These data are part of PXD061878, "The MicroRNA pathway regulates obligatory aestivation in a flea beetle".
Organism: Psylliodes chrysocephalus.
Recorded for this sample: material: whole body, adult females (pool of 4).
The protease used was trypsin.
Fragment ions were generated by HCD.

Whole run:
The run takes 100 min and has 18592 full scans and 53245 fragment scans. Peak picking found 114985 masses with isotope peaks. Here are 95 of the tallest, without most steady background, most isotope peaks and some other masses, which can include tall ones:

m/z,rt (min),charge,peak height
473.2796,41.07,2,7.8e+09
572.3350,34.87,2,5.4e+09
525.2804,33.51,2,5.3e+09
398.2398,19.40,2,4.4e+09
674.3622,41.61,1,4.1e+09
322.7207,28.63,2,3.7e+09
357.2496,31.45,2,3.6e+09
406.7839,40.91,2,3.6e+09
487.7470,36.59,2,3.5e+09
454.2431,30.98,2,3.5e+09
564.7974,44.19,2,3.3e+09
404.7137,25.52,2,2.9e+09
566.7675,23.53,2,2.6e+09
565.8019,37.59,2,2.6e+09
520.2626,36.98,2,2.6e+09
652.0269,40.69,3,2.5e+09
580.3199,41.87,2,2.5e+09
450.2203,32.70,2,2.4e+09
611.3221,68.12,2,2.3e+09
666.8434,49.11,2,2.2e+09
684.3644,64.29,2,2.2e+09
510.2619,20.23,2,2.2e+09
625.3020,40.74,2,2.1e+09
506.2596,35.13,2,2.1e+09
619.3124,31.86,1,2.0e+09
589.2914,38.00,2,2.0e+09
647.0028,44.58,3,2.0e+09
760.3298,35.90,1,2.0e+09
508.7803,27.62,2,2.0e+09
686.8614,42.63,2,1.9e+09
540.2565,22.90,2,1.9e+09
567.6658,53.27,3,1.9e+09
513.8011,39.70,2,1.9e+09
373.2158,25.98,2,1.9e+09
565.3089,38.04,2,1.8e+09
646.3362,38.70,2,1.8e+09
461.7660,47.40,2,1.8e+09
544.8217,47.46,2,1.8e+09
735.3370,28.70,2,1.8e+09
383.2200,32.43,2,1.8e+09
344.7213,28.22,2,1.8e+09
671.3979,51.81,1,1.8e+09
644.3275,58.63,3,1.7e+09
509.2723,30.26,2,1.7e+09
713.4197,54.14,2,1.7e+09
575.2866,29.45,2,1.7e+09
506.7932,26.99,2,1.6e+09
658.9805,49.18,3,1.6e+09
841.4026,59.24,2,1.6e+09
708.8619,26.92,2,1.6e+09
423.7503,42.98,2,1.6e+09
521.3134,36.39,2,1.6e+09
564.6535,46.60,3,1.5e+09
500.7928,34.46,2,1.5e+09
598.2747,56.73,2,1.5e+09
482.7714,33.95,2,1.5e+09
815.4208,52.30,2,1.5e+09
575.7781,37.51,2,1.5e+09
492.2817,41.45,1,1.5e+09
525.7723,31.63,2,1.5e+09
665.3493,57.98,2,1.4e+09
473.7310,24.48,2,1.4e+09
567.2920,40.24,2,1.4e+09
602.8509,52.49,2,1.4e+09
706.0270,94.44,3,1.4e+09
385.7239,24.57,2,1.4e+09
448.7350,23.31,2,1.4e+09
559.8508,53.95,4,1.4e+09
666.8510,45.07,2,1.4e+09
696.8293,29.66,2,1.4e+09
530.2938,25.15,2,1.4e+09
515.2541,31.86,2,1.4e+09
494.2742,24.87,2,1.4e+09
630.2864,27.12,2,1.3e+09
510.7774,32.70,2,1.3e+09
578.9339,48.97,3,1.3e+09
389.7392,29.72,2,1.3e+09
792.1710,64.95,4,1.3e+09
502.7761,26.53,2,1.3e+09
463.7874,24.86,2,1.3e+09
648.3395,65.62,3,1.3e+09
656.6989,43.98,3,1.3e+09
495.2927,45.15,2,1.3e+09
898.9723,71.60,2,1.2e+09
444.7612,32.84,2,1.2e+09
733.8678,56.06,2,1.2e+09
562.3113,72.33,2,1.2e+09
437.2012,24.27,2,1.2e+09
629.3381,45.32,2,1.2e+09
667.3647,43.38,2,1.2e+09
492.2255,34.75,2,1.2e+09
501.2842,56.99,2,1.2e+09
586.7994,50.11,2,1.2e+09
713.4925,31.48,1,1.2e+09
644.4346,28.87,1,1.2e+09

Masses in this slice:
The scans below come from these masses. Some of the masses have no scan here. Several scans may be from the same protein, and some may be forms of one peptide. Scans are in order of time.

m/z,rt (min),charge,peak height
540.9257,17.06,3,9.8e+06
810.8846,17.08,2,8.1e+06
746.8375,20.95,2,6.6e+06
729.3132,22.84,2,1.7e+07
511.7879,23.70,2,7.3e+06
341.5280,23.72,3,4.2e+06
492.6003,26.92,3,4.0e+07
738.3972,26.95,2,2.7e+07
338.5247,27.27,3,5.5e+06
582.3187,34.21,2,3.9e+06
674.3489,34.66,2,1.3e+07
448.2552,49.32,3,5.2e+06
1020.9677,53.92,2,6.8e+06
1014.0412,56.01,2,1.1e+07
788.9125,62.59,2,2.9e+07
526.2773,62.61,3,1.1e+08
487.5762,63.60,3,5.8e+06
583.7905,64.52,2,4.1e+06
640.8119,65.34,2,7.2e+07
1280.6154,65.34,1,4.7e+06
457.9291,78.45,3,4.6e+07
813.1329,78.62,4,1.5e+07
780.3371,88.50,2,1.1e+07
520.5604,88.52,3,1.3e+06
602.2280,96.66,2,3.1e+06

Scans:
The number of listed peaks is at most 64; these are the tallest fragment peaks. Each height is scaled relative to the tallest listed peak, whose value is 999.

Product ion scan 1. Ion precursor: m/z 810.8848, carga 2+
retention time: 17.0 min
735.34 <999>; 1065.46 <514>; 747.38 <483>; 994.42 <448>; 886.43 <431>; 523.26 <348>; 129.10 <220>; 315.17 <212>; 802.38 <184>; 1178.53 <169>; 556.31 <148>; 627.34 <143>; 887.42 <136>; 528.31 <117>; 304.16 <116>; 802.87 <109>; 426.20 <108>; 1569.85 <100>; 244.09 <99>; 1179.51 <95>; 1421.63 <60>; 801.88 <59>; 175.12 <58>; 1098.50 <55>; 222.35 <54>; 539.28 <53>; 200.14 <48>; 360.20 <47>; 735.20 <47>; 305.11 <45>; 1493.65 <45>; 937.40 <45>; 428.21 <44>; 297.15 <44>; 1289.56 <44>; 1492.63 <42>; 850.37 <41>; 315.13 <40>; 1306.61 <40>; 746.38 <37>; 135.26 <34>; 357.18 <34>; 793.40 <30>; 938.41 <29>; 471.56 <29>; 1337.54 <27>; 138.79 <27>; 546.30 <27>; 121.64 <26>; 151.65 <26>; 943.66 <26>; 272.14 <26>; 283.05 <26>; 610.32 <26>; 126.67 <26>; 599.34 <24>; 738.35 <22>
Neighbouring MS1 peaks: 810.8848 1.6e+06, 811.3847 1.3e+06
Labelled peaks: y1 = 175.12 | y3 = 360.20 | y4 = 523.26 | y6 = 735.34 | y7 = 850.37 | y8 = 937.40 | y9 = 994.42 | y10 = 1065.46 | y11 = 1178.53 | y12 = 1306.61 | y13 = 1421.63 | b2 = 200.14 | b3 = 315.17 | b5 = 556.31 | b6 = 627.34 | b9 = 886.43 | b11 = 1098.50 | y2-NH3 = 272.14 | y12-NH3 = 1289.56 | b3-H2O = 297.15 | b4-NH3 = 426.20 | b5-NH3 = 539.28 | b6-NH3 = 610.32 | a5 = 528.31 | parent-H2O++ = 801.88 | parent-NH3++ = 802.38 | internal DQ = 244.09 | internal ADQ = 315.13 | internal DQL = 357.18 | internal ADQL = 428.21
Candidates:
1. KADQLAGSDPDYANR (near certain)
Source protein: Catalase (PSYICH_LOCUS2330, A0A9P0CCJ7)

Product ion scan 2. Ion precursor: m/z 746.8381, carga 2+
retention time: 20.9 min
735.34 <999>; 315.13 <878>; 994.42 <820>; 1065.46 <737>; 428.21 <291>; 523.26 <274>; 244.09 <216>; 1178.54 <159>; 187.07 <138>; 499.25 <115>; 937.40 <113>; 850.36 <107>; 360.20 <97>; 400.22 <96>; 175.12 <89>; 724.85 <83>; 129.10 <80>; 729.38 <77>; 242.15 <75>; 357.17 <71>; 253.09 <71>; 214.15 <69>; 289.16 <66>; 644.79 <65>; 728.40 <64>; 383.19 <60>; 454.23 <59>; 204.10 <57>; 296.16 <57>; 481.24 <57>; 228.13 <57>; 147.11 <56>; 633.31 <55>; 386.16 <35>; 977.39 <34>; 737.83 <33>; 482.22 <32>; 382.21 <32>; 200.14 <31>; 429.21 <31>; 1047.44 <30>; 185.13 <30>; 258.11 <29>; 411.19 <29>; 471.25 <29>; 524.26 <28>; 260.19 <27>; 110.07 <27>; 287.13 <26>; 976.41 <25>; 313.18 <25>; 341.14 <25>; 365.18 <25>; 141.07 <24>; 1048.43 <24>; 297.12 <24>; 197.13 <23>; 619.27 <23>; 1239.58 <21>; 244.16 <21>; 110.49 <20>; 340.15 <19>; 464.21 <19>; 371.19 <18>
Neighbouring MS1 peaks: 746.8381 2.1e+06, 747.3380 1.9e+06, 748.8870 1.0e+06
Compared with scan 1, the neutral mass is about 128.09 Da lighter. The peaks in common include scan 1's y3, y4, y6, y7, y8, y9, y10 and y11. Shifted by that mass: that scan's b3 to 187.07 (b2 here), b5 to 428.21 (b4 here), b6 to 499.25 (b5 here).
Labelled peaks: y1 = 175.12 | y2 = 289.16 | y3 = 360.20 | y4 = 523.26 | y6 = 735.34 | y7 = 850.36 | y8 = 937.40 | y9 = 994.42 | y10 = 1065.46 | y11 = 1178.54 | b2 = 187.07 | b3 = 315.13 | b4 = 428.21 | b5 = 499.25 | y9-H2O = 976.41 | y9-NH3 = 977.39 | y10-H2O = 1047.44 | y10-NH3 = 1048.43 | b3-H2O = 297.12 | b4-NH3 = 411.19 | b5-H2O = 481.24 | b5-NH3 = 482.22 | a3 = 287.13 | a4 = 400.22 | parent-H2O++ = 737.83 | internal LA = 185.13 | internal QL-CO = 214.15 | internal QL = 242.15 | internal DQ = 244.09 | internal DQL = 357.17
Candidates:
1. ADQLAGSDPDYANR (near certain)
Source protein: Catalase (PSYICH_LOCUS2330, A0A9P0CCJ7)

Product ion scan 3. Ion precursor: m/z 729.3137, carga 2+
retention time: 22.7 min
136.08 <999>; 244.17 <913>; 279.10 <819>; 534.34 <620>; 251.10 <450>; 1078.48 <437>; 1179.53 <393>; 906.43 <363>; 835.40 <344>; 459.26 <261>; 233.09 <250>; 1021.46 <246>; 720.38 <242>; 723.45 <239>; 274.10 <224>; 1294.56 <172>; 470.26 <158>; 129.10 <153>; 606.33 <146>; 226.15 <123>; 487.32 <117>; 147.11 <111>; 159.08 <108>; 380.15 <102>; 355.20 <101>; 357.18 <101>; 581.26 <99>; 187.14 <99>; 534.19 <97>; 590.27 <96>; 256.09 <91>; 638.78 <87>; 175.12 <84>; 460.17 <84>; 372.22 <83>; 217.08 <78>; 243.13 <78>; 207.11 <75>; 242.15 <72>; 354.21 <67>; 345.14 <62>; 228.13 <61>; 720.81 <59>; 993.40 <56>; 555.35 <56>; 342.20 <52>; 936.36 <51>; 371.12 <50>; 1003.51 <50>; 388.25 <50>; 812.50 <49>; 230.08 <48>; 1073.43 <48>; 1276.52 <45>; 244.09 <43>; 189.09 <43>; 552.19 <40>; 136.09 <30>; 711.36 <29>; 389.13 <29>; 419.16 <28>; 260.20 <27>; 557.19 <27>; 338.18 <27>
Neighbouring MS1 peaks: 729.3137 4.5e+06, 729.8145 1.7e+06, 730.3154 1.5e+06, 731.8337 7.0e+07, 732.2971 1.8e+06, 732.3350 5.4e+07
Labelled peaks: y1 = 147.11 | y2 = 244.17 | y3 = 372.22 | y4 = 459.26 | y5 = 606.33 | y7 = 835.40 | y8 = 906.43 | y9 = 1021.46 | y10 = 1078.48 | y11 = 1179.53 | y11++ = 590.27 | y12 = 1294.56 | b2 = 279.10 | b3 = 380.15 | b5 = 552.19 | y1-H2O = 129.10 | y2-H2O = 226.15 | y3-H2O = 354.21 | y3-NH3 = 355.20 | y11-H2O++ = 581.26 | y12-H2O++ = 638.78 | b4-H2O = 419.16 | a2 = 251.10 | internal TG = 159.08 | internal DT-CO = 189.09 | internal DT = 217.08 | internal DN = 230.08 | internal GDA = 244.09 | internal DTG-H2O = 256.09 | internal DTG = 274.10 | internal TGDA = 345.14 | internal DTGD = 389.13 | Imm-Y = 136.08
Candidates:
1. YDTGDADNFSQPK (near certain)
Source protein: Catalase (PSYICH_LOCUS2330, A0A9P0CCJ7)

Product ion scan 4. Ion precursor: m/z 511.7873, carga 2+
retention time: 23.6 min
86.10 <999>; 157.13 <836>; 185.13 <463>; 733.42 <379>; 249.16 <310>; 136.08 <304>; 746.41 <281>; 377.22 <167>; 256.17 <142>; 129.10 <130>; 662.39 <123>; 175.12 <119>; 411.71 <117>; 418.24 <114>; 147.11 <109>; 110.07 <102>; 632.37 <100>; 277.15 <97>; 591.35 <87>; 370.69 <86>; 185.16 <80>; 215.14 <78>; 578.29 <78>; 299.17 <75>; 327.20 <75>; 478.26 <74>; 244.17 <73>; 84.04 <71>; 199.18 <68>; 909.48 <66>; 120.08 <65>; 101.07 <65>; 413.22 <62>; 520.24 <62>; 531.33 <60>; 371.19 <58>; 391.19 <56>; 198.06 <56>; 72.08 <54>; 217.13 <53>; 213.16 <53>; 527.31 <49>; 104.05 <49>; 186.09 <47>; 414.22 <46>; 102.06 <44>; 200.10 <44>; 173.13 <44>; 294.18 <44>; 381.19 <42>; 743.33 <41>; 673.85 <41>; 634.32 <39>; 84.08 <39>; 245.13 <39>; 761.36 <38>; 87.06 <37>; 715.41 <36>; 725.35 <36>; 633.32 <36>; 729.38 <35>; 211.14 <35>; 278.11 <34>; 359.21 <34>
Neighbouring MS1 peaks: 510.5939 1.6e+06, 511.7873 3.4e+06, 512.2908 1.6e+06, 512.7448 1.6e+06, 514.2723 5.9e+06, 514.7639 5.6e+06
Labelled peaks: y1 = 175.12 | y4 = 418.24 | y5 = 531.33 | y6 = 632.37 | y7 = 746.41 | y8 = 909.48 | b2 = 277.15 | b3 = 391.19 | y7-NH3 = 729.38 | a2 = 249.16 | Imm-V = 72.08 | Imm-L/I = 86.10 | Imm-N = 87.06 | Imm-Y = 136.08
Candidates:
1. IYNTISGVR (near certain)
Source protein: Cytochrome P450 (PSYICH_LOCUS13628, A0A9P0D8Q3)

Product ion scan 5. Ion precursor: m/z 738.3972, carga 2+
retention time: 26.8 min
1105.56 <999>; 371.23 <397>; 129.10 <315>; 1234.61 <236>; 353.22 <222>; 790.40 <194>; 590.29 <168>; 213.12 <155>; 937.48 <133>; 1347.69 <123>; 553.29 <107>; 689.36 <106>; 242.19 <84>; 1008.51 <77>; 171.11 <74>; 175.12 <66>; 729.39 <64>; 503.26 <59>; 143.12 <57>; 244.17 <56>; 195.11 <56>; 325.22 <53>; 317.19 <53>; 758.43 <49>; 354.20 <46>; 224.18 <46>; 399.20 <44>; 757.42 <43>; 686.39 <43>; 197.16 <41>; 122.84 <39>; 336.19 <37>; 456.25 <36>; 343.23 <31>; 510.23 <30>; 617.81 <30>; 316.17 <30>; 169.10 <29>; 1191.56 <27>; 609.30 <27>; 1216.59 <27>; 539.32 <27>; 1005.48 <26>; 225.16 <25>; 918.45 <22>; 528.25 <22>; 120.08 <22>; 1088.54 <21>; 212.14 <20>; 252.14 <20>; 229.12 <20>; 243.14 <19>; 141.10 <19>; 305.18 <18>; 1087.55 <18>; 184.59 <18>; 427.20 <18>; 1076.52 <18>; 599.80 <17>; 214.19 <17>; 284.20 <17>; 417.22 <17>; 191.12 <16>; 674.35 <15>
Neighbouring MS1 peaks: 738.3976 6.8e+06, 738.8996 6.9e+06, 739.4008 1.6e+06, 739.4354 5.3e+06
Labelled peaks: y1 = 175.12 | y3 = 317.19 | y5 = 503.26 | y6 = 590.29 | y7 = 689.36 | y8 = 790.40 | y9 = 937.48 | y10 = 1008.51 | y11 = 1105.56 | y11++ = 553.29 | y12 = 1234.61 | y12++ = 617.81 | y13 = 1347.69 | y13++ = 674.35 | b2 = 242.19 | b3 = 371.23 | b5 = 539.32 | b6 = 686.39 | y11-H2O = 1087.55 | y11-NH3 = 1088.54 | y12-H2O = 1216.59 | b2-H2O = 224.18 | b2-NH3 = 225.16 | b3-H2O = 353.22 | b3-NH3 = 354.20 | a2 = 214.19 | a3 = 343.23 | parent-H2O++ = 729.39 | internal PA-CO = 141.10 | internal PA = 169.10 | internal LE = 243.14 | internal PAF = 316.17 | Imm-F = 120.08
Candidates:
1. KLEPAFTVSGEAAR (near certain)
Source protein: Catalase (PSYICH_LOCUS2330, A0A9P0CCJ7)

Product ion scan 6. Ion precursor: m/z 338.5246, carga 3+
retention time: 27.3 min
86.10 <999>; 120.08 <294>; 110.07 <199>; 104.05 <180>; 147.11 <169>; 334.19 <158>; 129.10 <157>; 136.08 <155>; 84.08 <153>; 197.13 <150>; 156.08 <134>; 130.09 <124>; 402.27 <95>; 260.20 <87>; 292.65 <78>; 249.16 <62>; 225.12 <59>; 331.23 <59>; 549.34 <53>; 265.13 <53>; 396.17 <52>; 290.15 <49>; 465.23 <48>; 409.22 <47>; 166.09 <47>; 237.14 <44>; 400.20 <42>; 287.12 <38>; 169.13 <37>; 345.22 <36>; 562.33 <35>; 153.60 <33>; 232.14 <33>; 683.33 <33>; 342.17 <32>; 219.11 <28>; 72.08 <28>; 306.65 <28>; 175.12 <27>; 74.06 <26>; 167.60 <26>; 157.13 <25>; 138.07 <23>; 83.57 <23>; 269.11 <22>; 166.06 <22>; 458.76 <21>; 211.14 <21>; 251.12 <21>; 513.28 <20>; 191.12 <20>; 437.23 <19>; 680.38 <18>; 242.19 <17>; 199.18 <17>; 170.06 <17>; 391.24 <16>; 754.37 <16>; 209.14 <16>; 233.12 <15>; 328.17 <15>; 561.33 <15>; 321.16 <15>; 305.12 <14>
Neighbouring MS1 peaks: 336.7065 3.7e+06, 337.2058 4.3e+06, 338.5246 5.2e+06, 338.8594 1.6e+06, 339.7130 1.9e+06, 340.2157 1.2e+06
Labelled peaks: y1 = 147.11 | y1++ = 74.06 | y2 = 260.20 | y3 = 331.23 | y4 = 402.27 | y5 = 549.34 | y6 = 680.38 | y7++ = 409.22 | y8++ = 458.76 | b2 = 197.13 | b3 = 334.19 | b3++ = 167.60 | b4 = 465.23 | b4++ = 233.12 | b5++ = 306.65 | b6 = 683.33 | b6++ = 342.17 | b7 = 754.37 | y1-H2O = 129.10 | y1-NH3 = 130.09 | y2-H2O = 242.19 | a2 = 169.13 | a4 = 437.23 | internal FA-CO = 191.12 | internal VH-CO = 209.14 | internal FA = 219.11 | internal VH = 237.14 | internal HM = 269.11 | internal FAA = 290.15 | Imm-V = 72.08 | Imm-K-NH3 = 84.08 | Imm-L/I = 86.10 | Imm-M = 104.05 | Imm-H = 110.07 | Imm-F = 120.08
Candidates:
1. PVHMFAALK (near certain)
Source protein: Uncharacterized protein (PSYICH_LOCUS11165, A0A9P0CZH4)

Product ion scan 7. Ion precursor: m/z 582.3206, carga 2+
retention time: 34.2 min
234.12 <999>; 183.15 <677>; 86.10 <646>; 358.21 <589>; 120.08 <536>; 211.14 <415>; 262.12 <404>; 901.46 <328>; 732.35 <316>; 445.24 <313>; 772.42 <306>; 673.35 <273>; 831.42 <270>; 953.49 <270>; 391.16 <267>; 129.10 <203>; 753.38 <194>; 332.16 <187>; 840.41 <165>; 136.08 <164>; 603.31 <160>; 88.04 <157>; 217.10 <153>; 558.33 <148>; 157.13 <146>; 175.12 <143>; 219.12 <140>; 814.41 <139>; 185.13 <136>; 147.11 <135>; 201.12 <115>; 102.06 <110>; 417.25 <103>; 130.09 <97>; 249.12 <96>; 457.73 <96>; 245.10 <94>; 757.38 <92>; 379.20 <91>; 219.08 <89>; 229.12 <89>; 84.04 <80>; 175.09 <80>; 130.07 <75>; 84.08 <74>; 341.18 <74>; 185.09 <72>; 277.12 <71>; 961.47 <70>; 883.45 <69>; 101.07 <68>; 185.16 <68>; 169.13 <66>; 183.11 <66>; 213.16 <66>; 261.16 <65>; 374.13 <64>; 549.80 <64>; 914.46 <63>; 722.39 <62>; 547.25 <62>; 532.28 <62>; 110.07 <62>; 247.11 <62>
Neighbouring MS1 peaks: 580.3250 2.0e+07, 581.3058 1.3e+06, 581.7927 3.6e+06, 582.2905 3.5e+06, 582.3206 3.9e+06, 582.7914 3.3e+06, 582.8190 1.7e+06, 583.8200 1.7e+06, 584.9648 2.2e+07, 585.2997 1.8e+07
Labelled peaks: y1 = 147.11 | y7 = 753.38 | y8 = 840.41 | y9 = 953.49 | b2 = 211.14 | y1-H2O = 129.10 | y1-NH3 = 130.09 | a2 = 183.15 | internal PSF = 332.16 | Imm-K-NH3 = 84.08 | Imm-L/I = 86.10 | Imm-F = 120.08
Candidates:
1. PILSPSFTSSK (likely)
Source protein: Cytochrome P450 (PSYICH_LOCUS13628, A0A9P0D8Q3), if the peptide is right

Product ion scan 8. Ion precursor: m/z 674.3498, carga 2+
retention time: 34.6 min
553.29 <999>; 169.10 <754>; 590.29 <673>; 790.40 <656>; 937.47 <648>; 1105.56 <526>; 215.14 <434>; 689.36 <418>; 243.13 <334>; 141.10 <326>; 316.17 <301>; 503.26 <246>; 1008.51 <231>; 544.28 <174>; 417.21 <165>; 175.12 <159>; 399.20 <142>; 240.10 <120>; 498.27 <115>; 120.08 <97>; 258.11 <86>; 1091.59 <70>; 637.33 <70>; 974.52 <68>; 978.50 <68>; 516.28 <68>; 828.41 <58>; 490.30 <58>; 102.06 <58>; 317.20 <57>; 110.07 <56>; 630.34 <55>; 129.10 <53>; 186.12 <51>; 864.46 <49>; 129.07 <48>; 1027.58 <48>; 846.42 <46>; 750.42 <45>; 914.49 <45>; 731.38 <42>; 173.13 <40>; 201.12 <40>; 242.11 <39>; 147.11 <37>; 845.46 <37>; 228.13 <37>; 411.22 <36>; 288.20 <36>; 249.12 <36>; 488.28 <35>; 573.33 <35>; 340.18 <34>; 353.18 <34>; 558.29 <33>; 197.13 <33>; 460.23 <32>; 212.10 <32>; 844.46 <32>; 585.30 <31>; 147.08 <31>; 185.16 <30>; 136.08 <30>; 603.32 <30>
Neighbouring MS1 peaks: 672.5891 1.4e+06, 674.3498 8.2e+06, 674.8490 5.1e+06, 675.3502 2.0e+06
Compared with scan 5, this peptide measures about 128.09 Da lighter. Shared peaks include scan 5's y5, y6, y7, y8, y9, y10, y11 and y11++. Shifted by that mass: scan 5's b3 to 243.13 (b2 here), b5 to 411.22 (b4 here), b6 to 558.29 (b5 here).
Labelled peaks: y1 = 175.12 | y5 = 503.26 | y6 = 590.29 | y7 = 689.36 | y8 = 790.40 | y9 = 937.47 | y10 = 1008.51 | y11 = 1105.56 | y11++ = 553.29 | b2 = 243.13 | b3 = 340.18 | b4 = 411.22 | b5 = 558.29 | y9-H2O++ = 460.23 | y11-H2O++ = 544.28 | a2 = 215.14 | internal PA-CO = 141.10 | internal PA = 169.10 | internal TV-CO = 173.13 | internal TV = 201.12 | internal GEA-H2O = 240.10 | internal FT = 249.12 | internal GEA = 258.11 | internal PAF = 316.17 | internal PAFT = 417.21 | internal PAFTV = 516.28 | Imm-E = 102.06 | Imm-F = 120.08
Candidates:
1. LEPAFTVSGEAAR (near certain)
Source protein: Catalase (PSYICH_LOCUS2330, A0A9P0CCJ7)

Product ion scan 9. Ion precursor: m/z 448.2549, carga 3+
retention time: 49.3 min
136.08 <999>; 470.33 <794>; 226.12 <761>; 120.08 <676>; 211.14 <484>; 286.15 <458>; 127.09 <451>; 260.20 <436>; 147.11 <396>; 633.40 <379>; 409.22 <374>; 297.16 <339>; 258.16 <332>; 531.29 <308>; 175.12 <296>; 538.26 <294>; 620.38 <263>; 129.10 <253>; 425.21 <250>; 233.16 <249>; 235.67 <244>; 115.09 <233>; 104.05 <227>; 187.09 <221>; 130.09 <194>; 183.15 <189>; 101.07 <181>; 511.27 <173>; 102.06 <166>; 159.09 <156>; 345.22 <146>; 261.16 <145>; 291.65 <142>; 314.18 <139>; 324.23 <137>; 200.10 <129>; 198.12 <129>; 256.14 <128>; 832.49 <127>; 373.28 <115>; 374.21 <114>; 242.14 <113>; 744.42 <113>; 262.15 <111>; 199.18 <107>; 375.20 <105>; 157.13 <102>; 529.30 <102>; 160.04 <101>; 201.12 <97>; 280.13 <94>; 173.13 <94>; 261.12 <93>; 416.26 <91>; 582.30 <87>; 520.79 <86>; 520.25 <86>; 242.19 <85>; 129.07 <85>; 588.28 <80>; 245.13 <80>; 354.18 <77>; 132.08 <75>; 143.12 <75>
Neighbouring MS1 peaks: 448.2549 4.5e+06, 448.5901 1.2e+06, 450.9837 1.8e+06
Labelled peaks: y1 = 147.11 | y2 = 260.20 | y3 = 373.28 | y4 = 470.33 | y4++ = 235.67 | y5 = 633.40 | y7 = 832.49 | y9++ = 529.30 | b2 = 286.15 | b4 = 511.27 | b5 = 582.30 | y1-H2O = 129.10 | y1-NH3 = 130.09 | y2-H2O = 242.19 | y6-NH3 = 744.42 | y9-NH3++ = 520.79 | a2 = 258.16 | internal PQA = 297.16 | internal PLI = 324.23 | internal YPL = 374.21 | internal PQAQ = 425.21 | internal PQAQY = 588.28 | Imm-Q = 101.07 | Imm-Y = 136.08 | Imm-W = 159.09
Candidates:
1. VWPQAQYPLIK (near certain)
Source protein: Catalase (PSYICH_LOCUS2330, A0A9P0CCJ7)

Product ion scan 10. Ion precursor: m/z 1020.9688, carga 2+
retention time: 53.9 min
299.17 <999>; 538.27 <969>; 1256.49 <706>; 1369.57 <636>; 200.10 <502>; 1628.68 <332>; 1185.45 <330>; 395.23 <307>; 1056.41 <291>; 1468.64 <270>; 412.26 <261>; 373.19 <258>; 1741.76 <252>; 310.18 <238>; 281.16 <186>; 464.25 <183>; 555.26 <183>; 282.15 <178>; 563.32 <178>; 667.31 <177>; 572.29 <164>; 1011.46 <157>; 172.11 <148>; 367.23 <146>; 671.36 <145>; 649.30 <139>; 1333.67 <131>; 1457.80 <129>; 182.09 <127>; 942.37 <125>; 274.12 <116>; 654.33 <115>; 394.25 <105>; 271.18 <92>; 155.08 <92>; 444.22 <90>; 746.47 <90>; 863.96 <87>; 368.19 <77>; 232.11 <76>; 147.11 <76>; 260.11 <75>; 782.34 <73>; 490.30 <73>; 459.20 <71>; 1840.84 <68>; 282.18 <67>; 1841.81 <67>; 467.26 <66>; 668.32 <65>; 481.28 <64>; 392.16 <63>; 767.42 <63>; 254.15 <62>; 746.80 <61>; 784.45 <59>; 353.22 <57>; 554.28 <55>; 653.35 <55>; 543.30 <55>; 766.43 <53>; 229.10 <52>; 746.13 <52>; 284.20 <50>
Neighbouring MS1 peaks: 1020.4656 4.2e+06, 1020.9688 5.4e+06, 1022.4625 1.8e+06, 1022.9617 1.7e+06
Labelled peaks: none made
Candidates: not identified

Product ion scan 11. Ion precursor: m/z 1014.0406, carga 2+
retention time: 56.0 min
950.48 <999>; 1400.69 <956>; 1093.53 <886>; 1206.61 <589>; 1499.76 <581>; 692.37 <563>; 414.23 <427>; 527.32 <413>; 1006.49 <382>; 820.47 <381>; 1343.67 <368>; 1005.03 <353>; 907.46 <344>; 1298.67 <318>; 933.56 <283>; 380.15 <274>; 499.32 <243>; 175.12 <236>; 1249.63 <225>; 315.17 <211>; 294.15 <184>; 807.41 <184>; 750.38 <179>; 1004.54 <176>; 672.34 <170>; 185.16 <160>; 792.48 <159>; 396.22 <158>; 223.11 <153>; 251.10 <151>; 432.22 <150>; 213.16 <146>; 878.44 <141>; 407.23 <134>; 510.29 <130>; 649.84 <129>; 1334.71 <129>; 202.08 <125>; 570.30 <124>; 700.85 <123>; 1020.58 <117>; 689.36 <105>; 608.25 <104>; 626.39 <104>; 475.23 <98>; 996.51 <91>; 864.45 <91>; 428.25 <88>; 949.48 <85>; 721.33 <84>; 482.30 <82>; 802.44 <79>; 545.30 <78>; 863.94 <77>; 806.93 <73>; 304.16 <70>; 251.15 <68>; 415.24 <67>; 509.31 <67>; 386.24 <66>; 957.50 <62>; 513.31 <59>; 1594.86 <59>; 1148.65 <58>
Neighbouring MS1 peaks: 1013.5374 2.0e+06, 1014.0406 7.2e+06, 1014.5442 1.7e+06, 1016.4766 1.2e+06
Labelled peaks: y1 = 175.12 | y2 = 304.16 | y3 = 432.22 | y4 = 545.30 | y5 = 692.37 | y7 = 878.44 | y8 = 949.48 | y9 = 1006.49 | y10 = 1093.53 | y11 = 1206.61 | y12 = 1343.67 | y12++ = 672.34 | y13 = 1400.69 | y13++ = 700.85 | y14 = 1499.76 | y14++ = 750.38 | y15++ = 806.93 | y16++ = 863.94 | y17++ = 907.46 | b2 = 213.16 | b4 = 414.23 | b5 = 527.32 | b6 = 626.39 | b8 = 820.47 | b9 = 933.56 | b10 = 1020.58 | b14 = 1334.71 | b16 = 1594.86 | b4-H2O = 396.22 | b5-H2O = 509.31 | b5-NH3 = 510.29 | a2 = 185.16 | a4 = 386.24 | a5 = 499.32 | a8 = 792.48 | parent-H2O++ = 1004.54 | parent-NH3++ = 1005.03 | internal SN = 202.08 | internal HL = 251.15 | internal SNI = 315.17 | y8 M+1 = 950.48
Candidates:
1. LVSNIVGHLSGAADFIQER as its M+1 isotope (near certain)
Source protein: Catalase (PSYICH_LOCUS2330, A0A9P0CCJ7)

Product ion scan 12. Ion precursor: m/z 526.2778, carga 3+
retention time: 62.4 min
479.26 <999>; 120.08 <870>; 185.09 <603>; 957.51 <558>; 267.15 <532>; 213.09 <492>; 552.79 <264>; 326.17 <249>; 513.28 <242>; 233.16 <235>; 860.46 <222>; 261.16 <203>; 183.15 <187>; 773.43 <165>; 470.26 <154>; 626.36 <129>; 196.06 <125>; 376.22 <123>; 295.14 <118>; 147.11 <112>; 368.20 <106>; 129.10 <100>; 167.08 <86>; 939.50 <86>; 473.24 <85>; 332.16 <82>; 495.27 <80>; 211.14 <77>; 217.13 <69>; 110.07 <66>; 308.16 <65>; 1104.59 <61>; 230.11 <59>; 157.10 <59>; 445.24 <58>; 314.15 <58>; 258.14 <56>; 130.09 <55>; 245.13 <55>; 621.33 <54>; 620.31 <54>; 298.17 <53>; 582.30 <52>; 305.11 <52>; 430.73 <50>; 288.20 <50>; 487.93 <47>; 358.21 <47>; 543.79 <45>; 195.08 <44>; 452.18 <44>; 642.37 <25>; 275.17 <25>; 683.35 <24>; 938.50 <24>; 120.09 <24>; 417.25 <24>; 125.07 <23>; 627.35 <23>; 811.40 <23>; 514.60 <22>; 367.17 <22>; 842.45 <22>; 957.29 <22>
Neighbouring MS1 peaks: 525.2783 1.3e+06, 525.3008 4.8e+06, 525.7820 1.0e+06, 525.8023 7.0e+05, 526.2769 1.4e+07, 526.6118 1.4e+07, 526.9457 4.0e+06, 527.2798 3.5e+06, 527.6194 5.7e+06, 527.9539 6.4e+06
Labelled peaks: y1 = 147.11 | y2 = 275.17 | y3 = 376.22 | y4 = 513.28 | y5 = 626.36 | y6 = 773.43 | y7 = 860.46 | y7++ = 430.73 | y8 = 957.51 | y8++ = 479.26 | y9 = 1104.59 | y9++ = 552.79 | y12+++ = 487.93 | b2 = 213.09 | b3 = 326.17 | b4 = 473.24 | b5 = 620.31 | y1-H2O = 129.10 | y1-NH3 = 130.09 | y2-NH3 = 258.14 | y3-H2O = 358.21 | y4-H2O = 495.27 | y7-H2O = 842.45 | y8-H2O = 939.50 | y8-H2O++ = 470.26 | y9-H2O++ = 543.79 | b2-H2O = 195.08 | b3-H2O = 308.16 | a2 = 185.09 | a3 = 298.17 | a4 = 445.24 | internal PI-CO = 183.15 | internal PI = 211.14 | internal FP-CO = 217.13 | internal TQ = 230.11 | internal IF-CO = 233.16 | internal FP = 245.13 | internal IF = 261.16 | internal FF-CO = 267.15 | internal FF = 295.14 | internal FPS-H2O = 314.15 | internal FPS = 332.16 | internal HTQ = 367.17 | internal PSFIH = 582.30 | internal PSFIHT = 683.35 | Imm-H = 110.07 | Imm-F = 120.08
Candidates:
1. DPIFFPSFIHTQK (near certain)
Source protein: Catalase (PSYICH_LOCUS2330, A0A9P0CCJ7)

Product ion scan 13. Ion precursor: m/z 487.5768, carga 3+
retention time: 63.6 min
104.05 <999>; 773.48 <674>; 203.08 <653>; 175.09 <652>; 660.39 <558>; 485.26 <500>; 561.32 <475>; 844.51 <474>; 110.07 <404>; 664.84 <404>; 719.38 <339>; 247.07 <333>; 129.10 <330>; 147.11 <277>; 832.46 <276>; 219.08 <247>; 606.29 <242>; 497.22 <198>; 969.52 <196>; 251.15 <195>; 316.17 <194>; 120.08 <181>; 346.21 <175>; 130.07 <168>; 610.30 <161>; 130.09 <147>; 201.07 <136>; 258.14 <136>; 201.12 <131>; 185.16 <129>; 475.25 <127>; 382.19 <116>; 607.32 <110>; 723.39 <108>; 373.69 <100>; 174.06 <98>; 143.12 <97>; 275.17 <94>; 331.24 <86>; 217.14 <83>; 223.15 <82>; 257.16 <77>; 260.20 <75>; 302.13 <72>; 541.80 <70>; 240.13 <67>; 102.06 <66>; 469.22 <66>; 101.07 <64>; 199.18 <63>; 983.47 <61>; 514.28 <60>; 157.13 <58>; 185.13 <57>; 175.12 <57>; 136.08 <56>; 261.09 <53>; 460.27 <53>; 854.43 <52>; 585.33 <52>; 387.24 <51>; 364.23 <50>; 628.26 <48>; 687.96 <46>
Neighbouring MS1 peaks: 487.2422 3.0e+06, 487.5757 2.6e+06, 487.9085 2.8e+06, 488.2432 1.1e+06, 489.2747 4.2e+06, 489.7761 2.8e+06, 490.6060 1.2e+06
Labelled peaks: y1 = 147.11 | y2 = 275.17 | y3 = 346.21 | y4 = 475.25 | y5 = 606.29 | y6 = 719.38 | y7 = 832.46 | y8 = 969.52 | y8++ = 485.26 | y9++ = 541.80 | y10++ = 607.32 | y11++ = 664.84 | b2 = 247.07 | b5 = 628.26 | b7 = 854.43 | y1-H2O = 129.10 | y1-NH3 = 130.09 | y2-H2O = 257.16 | y2-NH3 = 258.14 | a2 = 219.08 | internal IH-CO = 223.15 | internal IH = 251.15 | internal ME = 261.09 | internal IHL = 364.23 | internal MIH = 382.19 | internal DMIH = 497.22 | Imm-Q = 101.07 | Imm-E = 102.06 | Imm-M = 104.05 | Imm-H = 110.07
Candidates:
1. MDMIHLLMEAQK as its M+1 isotope (near certain)
Source protein: Cytochrome P450 (PSYICH_LOCUS13628, A0A9P0D8Q3)

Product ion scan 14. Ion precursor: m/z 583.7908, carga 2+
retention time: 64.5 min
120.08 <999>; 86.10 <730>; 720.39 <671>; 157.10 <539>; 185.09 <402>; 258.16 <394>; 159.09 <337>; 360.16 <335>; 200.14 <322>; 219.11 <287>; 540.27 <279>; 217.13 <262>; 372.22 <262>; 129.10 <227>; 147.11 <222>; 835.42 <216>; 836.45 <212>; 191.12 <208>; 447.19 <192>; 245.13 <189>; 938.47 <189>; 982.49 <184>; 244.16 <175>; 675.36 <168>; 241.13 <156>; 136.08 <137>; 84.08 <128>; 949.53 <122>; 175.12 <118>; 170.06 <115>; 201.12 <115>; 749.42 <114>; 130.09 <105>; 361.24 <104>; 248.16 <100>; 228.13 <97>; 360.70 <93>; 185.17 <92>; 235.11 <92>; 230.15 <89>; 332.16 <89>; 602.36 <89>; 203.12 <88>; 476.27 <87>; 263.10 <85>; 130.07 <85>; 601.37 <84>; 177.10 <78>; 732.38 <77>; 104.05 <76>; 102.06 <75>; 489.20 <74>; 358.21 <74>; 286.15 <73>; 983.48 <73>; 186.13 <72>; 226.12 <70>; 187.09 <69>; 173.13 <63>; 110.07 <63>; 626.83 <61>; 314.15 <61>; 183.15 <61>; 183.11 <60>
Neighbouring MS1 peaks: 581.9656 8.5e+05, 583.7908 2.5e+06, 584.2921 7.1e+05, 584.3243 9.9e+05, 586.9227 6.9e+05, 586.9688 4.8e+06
Labelled peaks: y1 = 147.11 | y2 = 248.16 | y3 = 361.24 | y4 = 476.27 | y6 = 720.39 | y6++ = 360.70 | y7 = 835.42 | y8 = 982.49 | y9++ = 540.27 | b2 = 185.09 | b3 = 332.16 | b4 = 447.19 | y1-H2O = 129.10 | y1-NH3 = 130.09 | y2-H2O = 230.15 | b3-H2O = 314.15 | a2 = 157.10 | internal PF-CO = 217.13 | internal PF = 245.13 | internal PFD = 360.16 | Imm-K-NH3 = 84.08 | Imm-L/I = 86.10 | Imm-F = 120.08
Candidates:
1. SPFDPFDLTK (near certain)
Source protein: Catalase (PSYICH_LOCUS2330, A0A9P0CCJ7)

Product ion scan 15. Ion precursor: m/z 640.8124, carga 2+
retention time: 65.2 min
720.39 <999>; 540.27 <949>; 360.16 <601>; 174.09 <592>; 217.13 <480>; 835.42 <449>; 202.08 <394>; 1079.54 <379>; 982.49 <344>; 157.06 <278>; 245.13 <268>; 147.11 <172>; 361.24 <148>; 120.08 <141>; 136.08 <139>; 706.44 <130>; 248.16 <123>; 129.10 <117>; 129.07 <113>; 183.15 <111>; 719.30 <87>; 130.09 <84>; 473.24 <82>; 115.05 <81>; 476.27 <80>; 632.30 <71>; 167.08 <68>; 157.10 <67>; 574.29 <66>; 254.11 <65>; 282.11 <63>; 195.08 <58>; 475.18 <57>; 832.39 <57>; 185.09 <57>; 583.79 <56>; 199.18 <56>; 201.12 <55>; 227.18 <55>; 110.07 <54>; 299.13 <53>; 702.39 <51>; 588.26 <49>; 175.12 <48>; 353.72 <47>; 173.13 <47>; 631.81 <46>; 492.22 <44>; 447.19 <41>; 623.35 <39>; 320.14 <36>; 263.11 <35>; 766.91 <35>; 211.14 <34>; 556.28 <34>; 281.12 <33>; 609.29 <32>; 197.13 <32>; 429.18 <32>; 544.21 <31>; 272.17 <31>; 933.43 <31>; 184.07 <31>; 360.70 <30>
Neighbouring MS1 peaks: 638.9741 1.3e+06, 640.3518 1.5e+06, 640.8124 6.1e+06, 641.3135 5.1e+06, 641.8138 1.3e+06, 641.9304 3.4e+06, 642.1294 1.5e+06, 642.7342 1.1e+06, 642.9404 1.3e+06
Relative to scan 14, this peptide measures about 114.04 Da heavier. Shared peaks include that scan's y2, y3, y4, y6, y6++, y7, y8 and y9++. Shifted by that mass: scan 14's b2 to 299.13 (b3 here).
Labelled peaks: y1 = 147.11 | y2 = 248.16 | y3 = 361.24 | y4 = 476.27 | y6 = 720.39 | y6++ = 360.70 | y7 = 835.42 | y8 = 982.49 | y9 = 1079.54 | y9++ = 540.27 | y10++ = 583.79 | b2 = 202.08 | b3 = 299.13 | y1-H2O = 129.10 | y1-NH3 = 130.09 | b2-H2O = 184.07 | b3-H2O = 281.12 | b3-NH3 = 282.11 | b4-NH3 = 429.18 | b5-NH3 = 544.21 | a2 = 174.09 | parent-H2O++ = 631.81 | parent-NH3++ = 632.30 | internal SP-CO = 157.10 | internal SP-H2O = 167.08 | internal SP = 185.09 | internal PF-CO = 217.13 | internal PF = 245.13 | internal FD = 263.11 | internal PFD = 360.16 | internal SPFD = 447.19 | internal PFDL = 473.24 | internal DPFD = 475.18 | internal PFDLT = 574.29 | internal PFDPFD = 719.30 | Imm-F = 120.08
Candidates:
1. NSPFDPFDLTK (near certain)
Source protein: Catalase (PSYICH_LOCUS2330, A0A9P0CCJ7)

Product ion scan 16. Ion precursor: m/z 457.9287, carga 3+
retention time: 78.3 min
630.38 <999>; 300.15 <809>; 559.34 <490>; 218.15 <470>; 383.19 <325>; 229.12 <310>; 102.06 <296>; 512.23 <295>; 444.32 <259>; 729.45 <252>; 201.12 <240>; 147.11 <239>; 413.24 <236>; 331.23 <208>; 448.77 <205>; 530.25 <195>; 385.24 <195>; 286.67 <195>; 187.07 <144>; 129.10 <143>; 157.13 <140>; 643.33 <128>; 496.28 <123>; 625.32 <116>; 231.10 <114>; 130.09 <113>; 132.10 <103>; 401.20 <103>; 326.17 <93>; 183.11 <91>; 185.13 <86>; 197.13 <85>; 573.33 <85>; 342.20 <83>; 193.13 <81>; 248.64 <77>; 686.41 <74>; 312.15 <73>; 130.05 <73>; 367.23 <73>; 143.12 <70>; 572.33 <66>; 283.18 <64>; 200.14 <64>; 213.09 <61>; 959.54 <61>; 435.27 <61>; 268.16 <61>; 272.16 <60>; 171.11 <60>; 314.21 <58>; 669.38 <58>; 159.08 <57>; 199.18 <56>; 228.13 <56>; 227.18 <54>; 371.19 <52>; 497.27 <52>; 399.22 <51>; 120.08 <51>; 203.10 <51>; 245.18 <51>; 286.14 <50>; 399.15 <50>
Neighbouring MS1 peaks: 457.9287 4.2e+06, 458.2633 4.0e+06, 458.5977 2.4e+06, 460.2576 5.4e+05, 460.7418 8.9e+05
Labelled peaks: y1 = 147.11 | y5 = 630.38 | y6 = 729.45 | b2 = 229.12 | y1-H2O = 129.10 | y1-NH3 = 130.09 | a1 = 102.06 | a2 = 201.12
Candidates:
1. EVERQVNLQKK as its M+1 isotope (long shot)
2. EVIQLRNSREK (long shot)
More than one sequence is compatible with the scan.
Source protein: C-CAP/cofactor C-like domain-containing protein (PSYICH_LOCUS424, A0A9P0CDC1), if the peptide is right

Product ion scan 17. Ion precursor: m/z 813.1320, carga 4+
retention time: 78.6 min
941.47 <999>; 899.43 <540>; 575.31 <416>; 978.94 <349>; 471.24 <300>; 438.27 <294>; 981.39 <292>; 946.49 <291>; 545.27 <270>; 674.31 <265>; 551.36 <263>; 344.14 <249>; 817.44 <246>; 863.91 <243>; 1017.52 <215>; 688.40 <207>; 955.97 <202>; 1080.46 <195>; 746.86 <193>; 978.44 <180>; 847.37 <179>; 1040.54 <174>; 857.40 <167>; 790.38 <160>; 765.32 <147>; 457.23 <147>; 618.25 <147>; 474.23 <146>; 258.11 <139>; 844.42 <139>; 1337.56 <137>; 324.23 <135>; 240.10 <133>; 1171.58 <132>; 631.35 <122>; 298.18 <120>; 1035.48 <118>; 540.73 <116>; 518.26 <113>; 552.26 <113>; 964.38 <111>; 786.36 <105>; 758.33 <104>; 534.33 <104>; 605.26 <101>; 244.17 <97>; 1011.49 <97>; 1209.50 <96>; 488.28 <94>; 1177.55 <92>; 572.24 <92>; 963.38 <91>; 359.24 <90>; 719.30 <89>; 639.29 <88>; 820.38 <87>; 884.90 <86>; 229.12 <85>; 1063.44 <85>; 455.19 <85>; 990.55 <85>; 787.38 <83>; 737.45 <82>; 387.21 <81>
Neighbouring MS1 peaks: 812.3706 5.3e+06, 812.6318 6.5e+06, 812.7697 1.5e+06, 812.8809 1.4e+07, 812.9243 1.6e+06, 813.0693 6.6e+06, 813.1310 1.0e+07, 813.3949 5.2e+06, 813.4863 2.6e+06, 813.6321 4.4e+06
Labelled peaks: y4 = 474.23 | y5 = 545.27 | y6 = 674.31 | y8 = 844.42 | y9 = 941.47 | y9++ = 471.24 | y10 = 1040.54 | y11 = 1171.58 | y14++ = 746.86 | y15++ = 790.38 | y16++ = 863.91 | y17++ = 899.43 | y18++ = 955.97 | b4 = 455.19 | b5 = 618.25 | b6 = 765.32 | b8 = 981.39 | b9 = 1080.46 | b10 = 1209.50 | b11 = 1337.56 | y19-NH3++ = 1011.49 | b8-H2O = 963.38 | b8-NH3 = 964.38 | b9-NH3 = 1063.44 | internal EV = 229.12 | internal EQ-H2O = 240.10 | internal EQ = 258.11 | internal PSHMV = 552.26
Candidates:
1. NPENYFSEVEQIAFSPSHMVPGIEASPDR as its M+2 isotope (near certain)
Source protein: Catalase (PSYICH_LOCUS2330, A0A9P0CCJ7)

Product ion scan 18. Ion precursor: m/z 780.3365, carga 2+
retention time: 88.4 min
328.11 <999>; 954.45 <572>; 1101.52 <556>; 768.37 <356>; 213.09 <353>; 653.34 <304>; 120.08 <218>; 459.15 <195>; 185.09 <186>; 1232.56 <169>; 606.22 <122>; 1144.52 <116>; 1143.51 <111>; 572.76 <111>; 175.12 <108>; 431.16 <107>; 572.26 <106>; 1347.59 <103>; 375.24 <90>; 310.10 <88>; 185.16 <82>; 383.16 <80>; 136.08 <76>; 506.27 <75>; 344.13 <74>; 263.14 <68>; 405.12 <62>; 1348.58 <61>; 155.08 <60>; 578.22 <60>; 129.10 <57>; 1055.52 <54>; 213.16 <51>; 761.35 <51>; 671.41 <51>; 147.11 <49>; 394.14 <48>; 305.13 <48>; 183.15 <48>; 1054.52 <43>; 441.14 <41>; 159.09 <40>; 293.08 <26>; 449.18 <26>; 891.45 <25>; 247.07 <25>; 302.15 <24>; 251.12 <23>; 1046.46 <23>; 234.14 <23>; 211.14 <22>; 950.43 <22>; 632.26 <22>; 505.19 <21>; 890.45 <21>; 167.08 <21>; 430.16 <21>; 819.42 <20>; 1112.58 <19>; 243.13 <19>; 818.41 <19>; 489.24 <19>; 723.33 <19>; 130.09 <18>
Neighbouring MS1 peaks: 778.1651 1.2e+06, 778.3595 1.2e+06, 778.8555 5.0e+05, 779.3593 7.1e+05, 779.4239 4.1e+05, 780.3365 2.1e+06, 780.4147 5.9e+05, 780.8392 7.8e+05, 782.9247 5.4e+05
Labelled peaks: y1 = 175.12 | y3 = 375.24 | y4 = 506.27 | y5 = 653.34 | y6 = 768.37 | y7 = 954.45 | y8 = 1101.52 | y9 = 1232.56 | y10 = 1347.59 | b2 = 213.09 | b3 = 328.11 | b4 = 459.15 | b5 = 606.22 | b3-H2O = 310.10 | b4-H2O = 441.14 | a2 = 185.09 | a4 = 431.16 | a5 = 578.22 | internal DM = 247.07 | internal PDM = 344.13 | internal DMF = 394.14 | internal FWD = 449.18 | Imm-F = 120.08 | Imm-W = 159.09
Candidates:
1. DPDMFWDFMSLR (near certain)
Source protein: Catalase (PSYICH_LOCUS2330, A0A9P0CCJ7)

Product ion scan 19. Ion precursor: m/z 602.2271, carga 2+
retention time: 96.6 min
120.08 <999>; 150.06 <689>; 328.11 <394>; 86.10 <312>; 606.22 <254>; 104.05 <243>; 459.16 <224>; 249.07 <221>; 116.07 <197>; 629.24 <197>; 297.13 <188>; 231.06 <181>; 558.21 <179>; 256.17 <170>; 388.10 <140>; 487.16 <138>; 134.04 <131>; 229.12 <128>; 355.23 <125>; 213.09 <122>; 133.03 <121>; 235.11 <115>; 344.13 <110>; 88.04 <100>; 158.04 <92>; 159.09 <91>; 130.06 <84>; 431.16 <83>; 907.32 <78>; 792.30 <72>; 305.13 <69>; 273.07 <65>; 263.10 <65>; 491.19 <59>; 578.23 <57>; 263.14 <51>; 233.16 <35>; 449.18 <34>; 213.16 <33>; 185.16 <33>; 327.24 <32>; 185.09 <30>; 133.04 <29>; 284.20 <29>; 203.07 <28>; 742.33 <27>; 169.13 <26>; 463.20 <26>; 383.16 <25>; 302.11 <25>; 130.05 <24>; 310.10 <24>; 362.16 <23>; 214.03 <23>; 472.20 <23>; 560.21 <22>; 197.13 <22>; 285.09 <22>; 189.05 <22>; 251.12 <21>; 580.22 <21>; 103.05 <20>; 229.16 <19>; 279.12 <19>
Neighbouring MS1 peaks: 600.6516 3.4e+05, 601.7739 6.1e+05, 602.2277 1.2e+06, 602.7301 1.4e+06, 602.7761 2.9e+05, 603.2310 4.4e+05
Against scan 18, the neutral mass is about 356.22 Da lighter. Shared peaks include that scan's b2, b3, b4 and b5. Moved by the same mass: scan 18's y4 to 150.06 (y1 here), y5 to 297.13 (y2 here).
Labelled peaks: y1 = 150.06 | y2 = 297.13 | b2 = 213.09 | b3 = 328.11 | b4 = 459.16 | b5 = 606.22 | b6 = 792.30 | b7 = 907.32 | y2-H2O = 279.12 | y4-H2O = 580.22 | b3-H2O = 310.10 | a1 = 88.04 | a2 = 185.09 | a4 = 431.16 | a5 = 578.23 | internal DF-CO = 235.11 | internal DF = 263.10 | internal WD = 302.11 | internal PDM = 344.13 | internal FWD = 449.18 | internal PDMF = 491.19 | Imm-M = 104.05 | Imm-F = 120.08 | Imm-W = 159.09
Candidates:
1. DPDMFWDFM (near certain)
Source protein: Catalase (PSYICH_LOCUS2330, A0A9P0CCJ7)

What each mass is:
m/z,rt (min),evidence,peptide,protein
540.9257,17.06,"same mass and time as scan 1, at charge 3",KADQLAGSDPDYANR,Catalase (A0A9P0CCJ7)
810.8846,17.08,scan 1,KADQLAGSDPDYANR,Catalase (A0A9P0CCJ7)
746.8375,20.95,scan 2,ADQLAGSDPDYANR,Catalase (A0A9P0CCJ7)
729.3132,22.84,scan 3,YDTGDADNFSQPK,Catalase (A0A9P0CCJ7)
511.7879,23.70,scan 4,IYNTISGVR,Cytochrome P450 (A0A9P0D8Q3)
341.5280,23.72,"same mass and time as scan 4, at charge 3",IYNTISGVR,Cytochrome P450 (A0A9P0D8Q3)
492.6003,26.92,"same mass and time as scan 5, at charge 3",KLEPAFTVSGEAAR,Catalase (A0A9P0CCJ7)
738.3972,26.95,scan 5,KLEPAFTVSGEAAR,Catalase (A0A9P0CCJ7)
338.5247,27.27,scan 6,PVHMFAALK,Uncharacterized protein (A0A9P0CZH4)
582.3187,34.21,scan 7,PILSPSFTSSK (uncertain),"Cytochrome P450 (A0A9P0D8Q3), if the peptide is right"
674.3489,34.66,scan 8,LEPAFTVSGEAAR,Catalase (A0A9P0CCJ7)
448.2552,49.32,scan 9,VWPQAQYPLIK,Catalase (A0A9P0CCJ7)
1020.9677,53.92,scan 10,not assigned,-
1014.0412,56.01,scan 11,LVSNIVGHLSGAADFIQER as its M+1 isotope,Catalase (A0A9P0CCJ7)
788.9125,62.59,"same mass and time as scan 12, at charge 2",DPIFFPSFIHTQK,Catalase (A0A9P0CCJ7)
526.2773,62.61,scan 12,DPIFFPSFIHTQK,Catalase (A0A9P0CCJ7)
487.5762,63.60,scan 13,MDMIHLLMEAQK as its M+1 isotope,Cytochrome P450 (A0A9P0D8Q3)
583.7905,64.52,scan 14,SPFDPFDLTK,Catalase (A0A9P0CCJ7)
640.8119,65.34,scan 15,NSPFDPFDLTK,Catalase (A0A9P0CCJ7)
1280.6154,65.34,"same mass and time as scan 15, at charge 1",NSPFDPFDLTK,Catalase (A0A9P0CCJ7)
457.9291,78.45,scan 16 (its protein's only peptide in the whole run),EVERQVNLQKK as its M+1 isotope (only a guess),"C-CAP/cofactor C-like domain-containing protein (A0A9P0CDC1), if the peptide is right (rests on one peptide)"
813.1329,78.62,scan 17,NPENYFSEVEQIAFSPSHMVPGIEASPDR as its M+2 isotope,Catalase (A0A9P0CCJ7)
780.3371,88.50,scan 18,DPDMFWDFMSLR,Catalase (A0A9P0CCJ7)
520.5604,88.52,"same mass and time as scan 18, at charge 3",DPDMFWDFMSLR,Catalase (A0A9P0CCJ7)
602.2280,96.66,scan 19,DPDMFWDFM,Catalase (A0A9P0CCJ7)

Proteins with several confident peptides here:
- Scans 1, 2, 3, 5, 8, 9, 11, 12, 14, 15, 17, 18 and 19: 13 peptides of Catalase (PSYICH_LOCUS2330, A0A9P0CCJ7). These scans cover residues 154-166, 175-186, 246-260, 288-309, 318-346, 414-440 and 455-473 of its 503 residues.
- Scans 4 and 13: 2 peptides of Cytochrome P450 (PSYICH_LOCUS13628, A0A9P0D8Q3). These scans cover residues 60-68 and 267-278 of its 529 residues. Scan 7 may belong here too.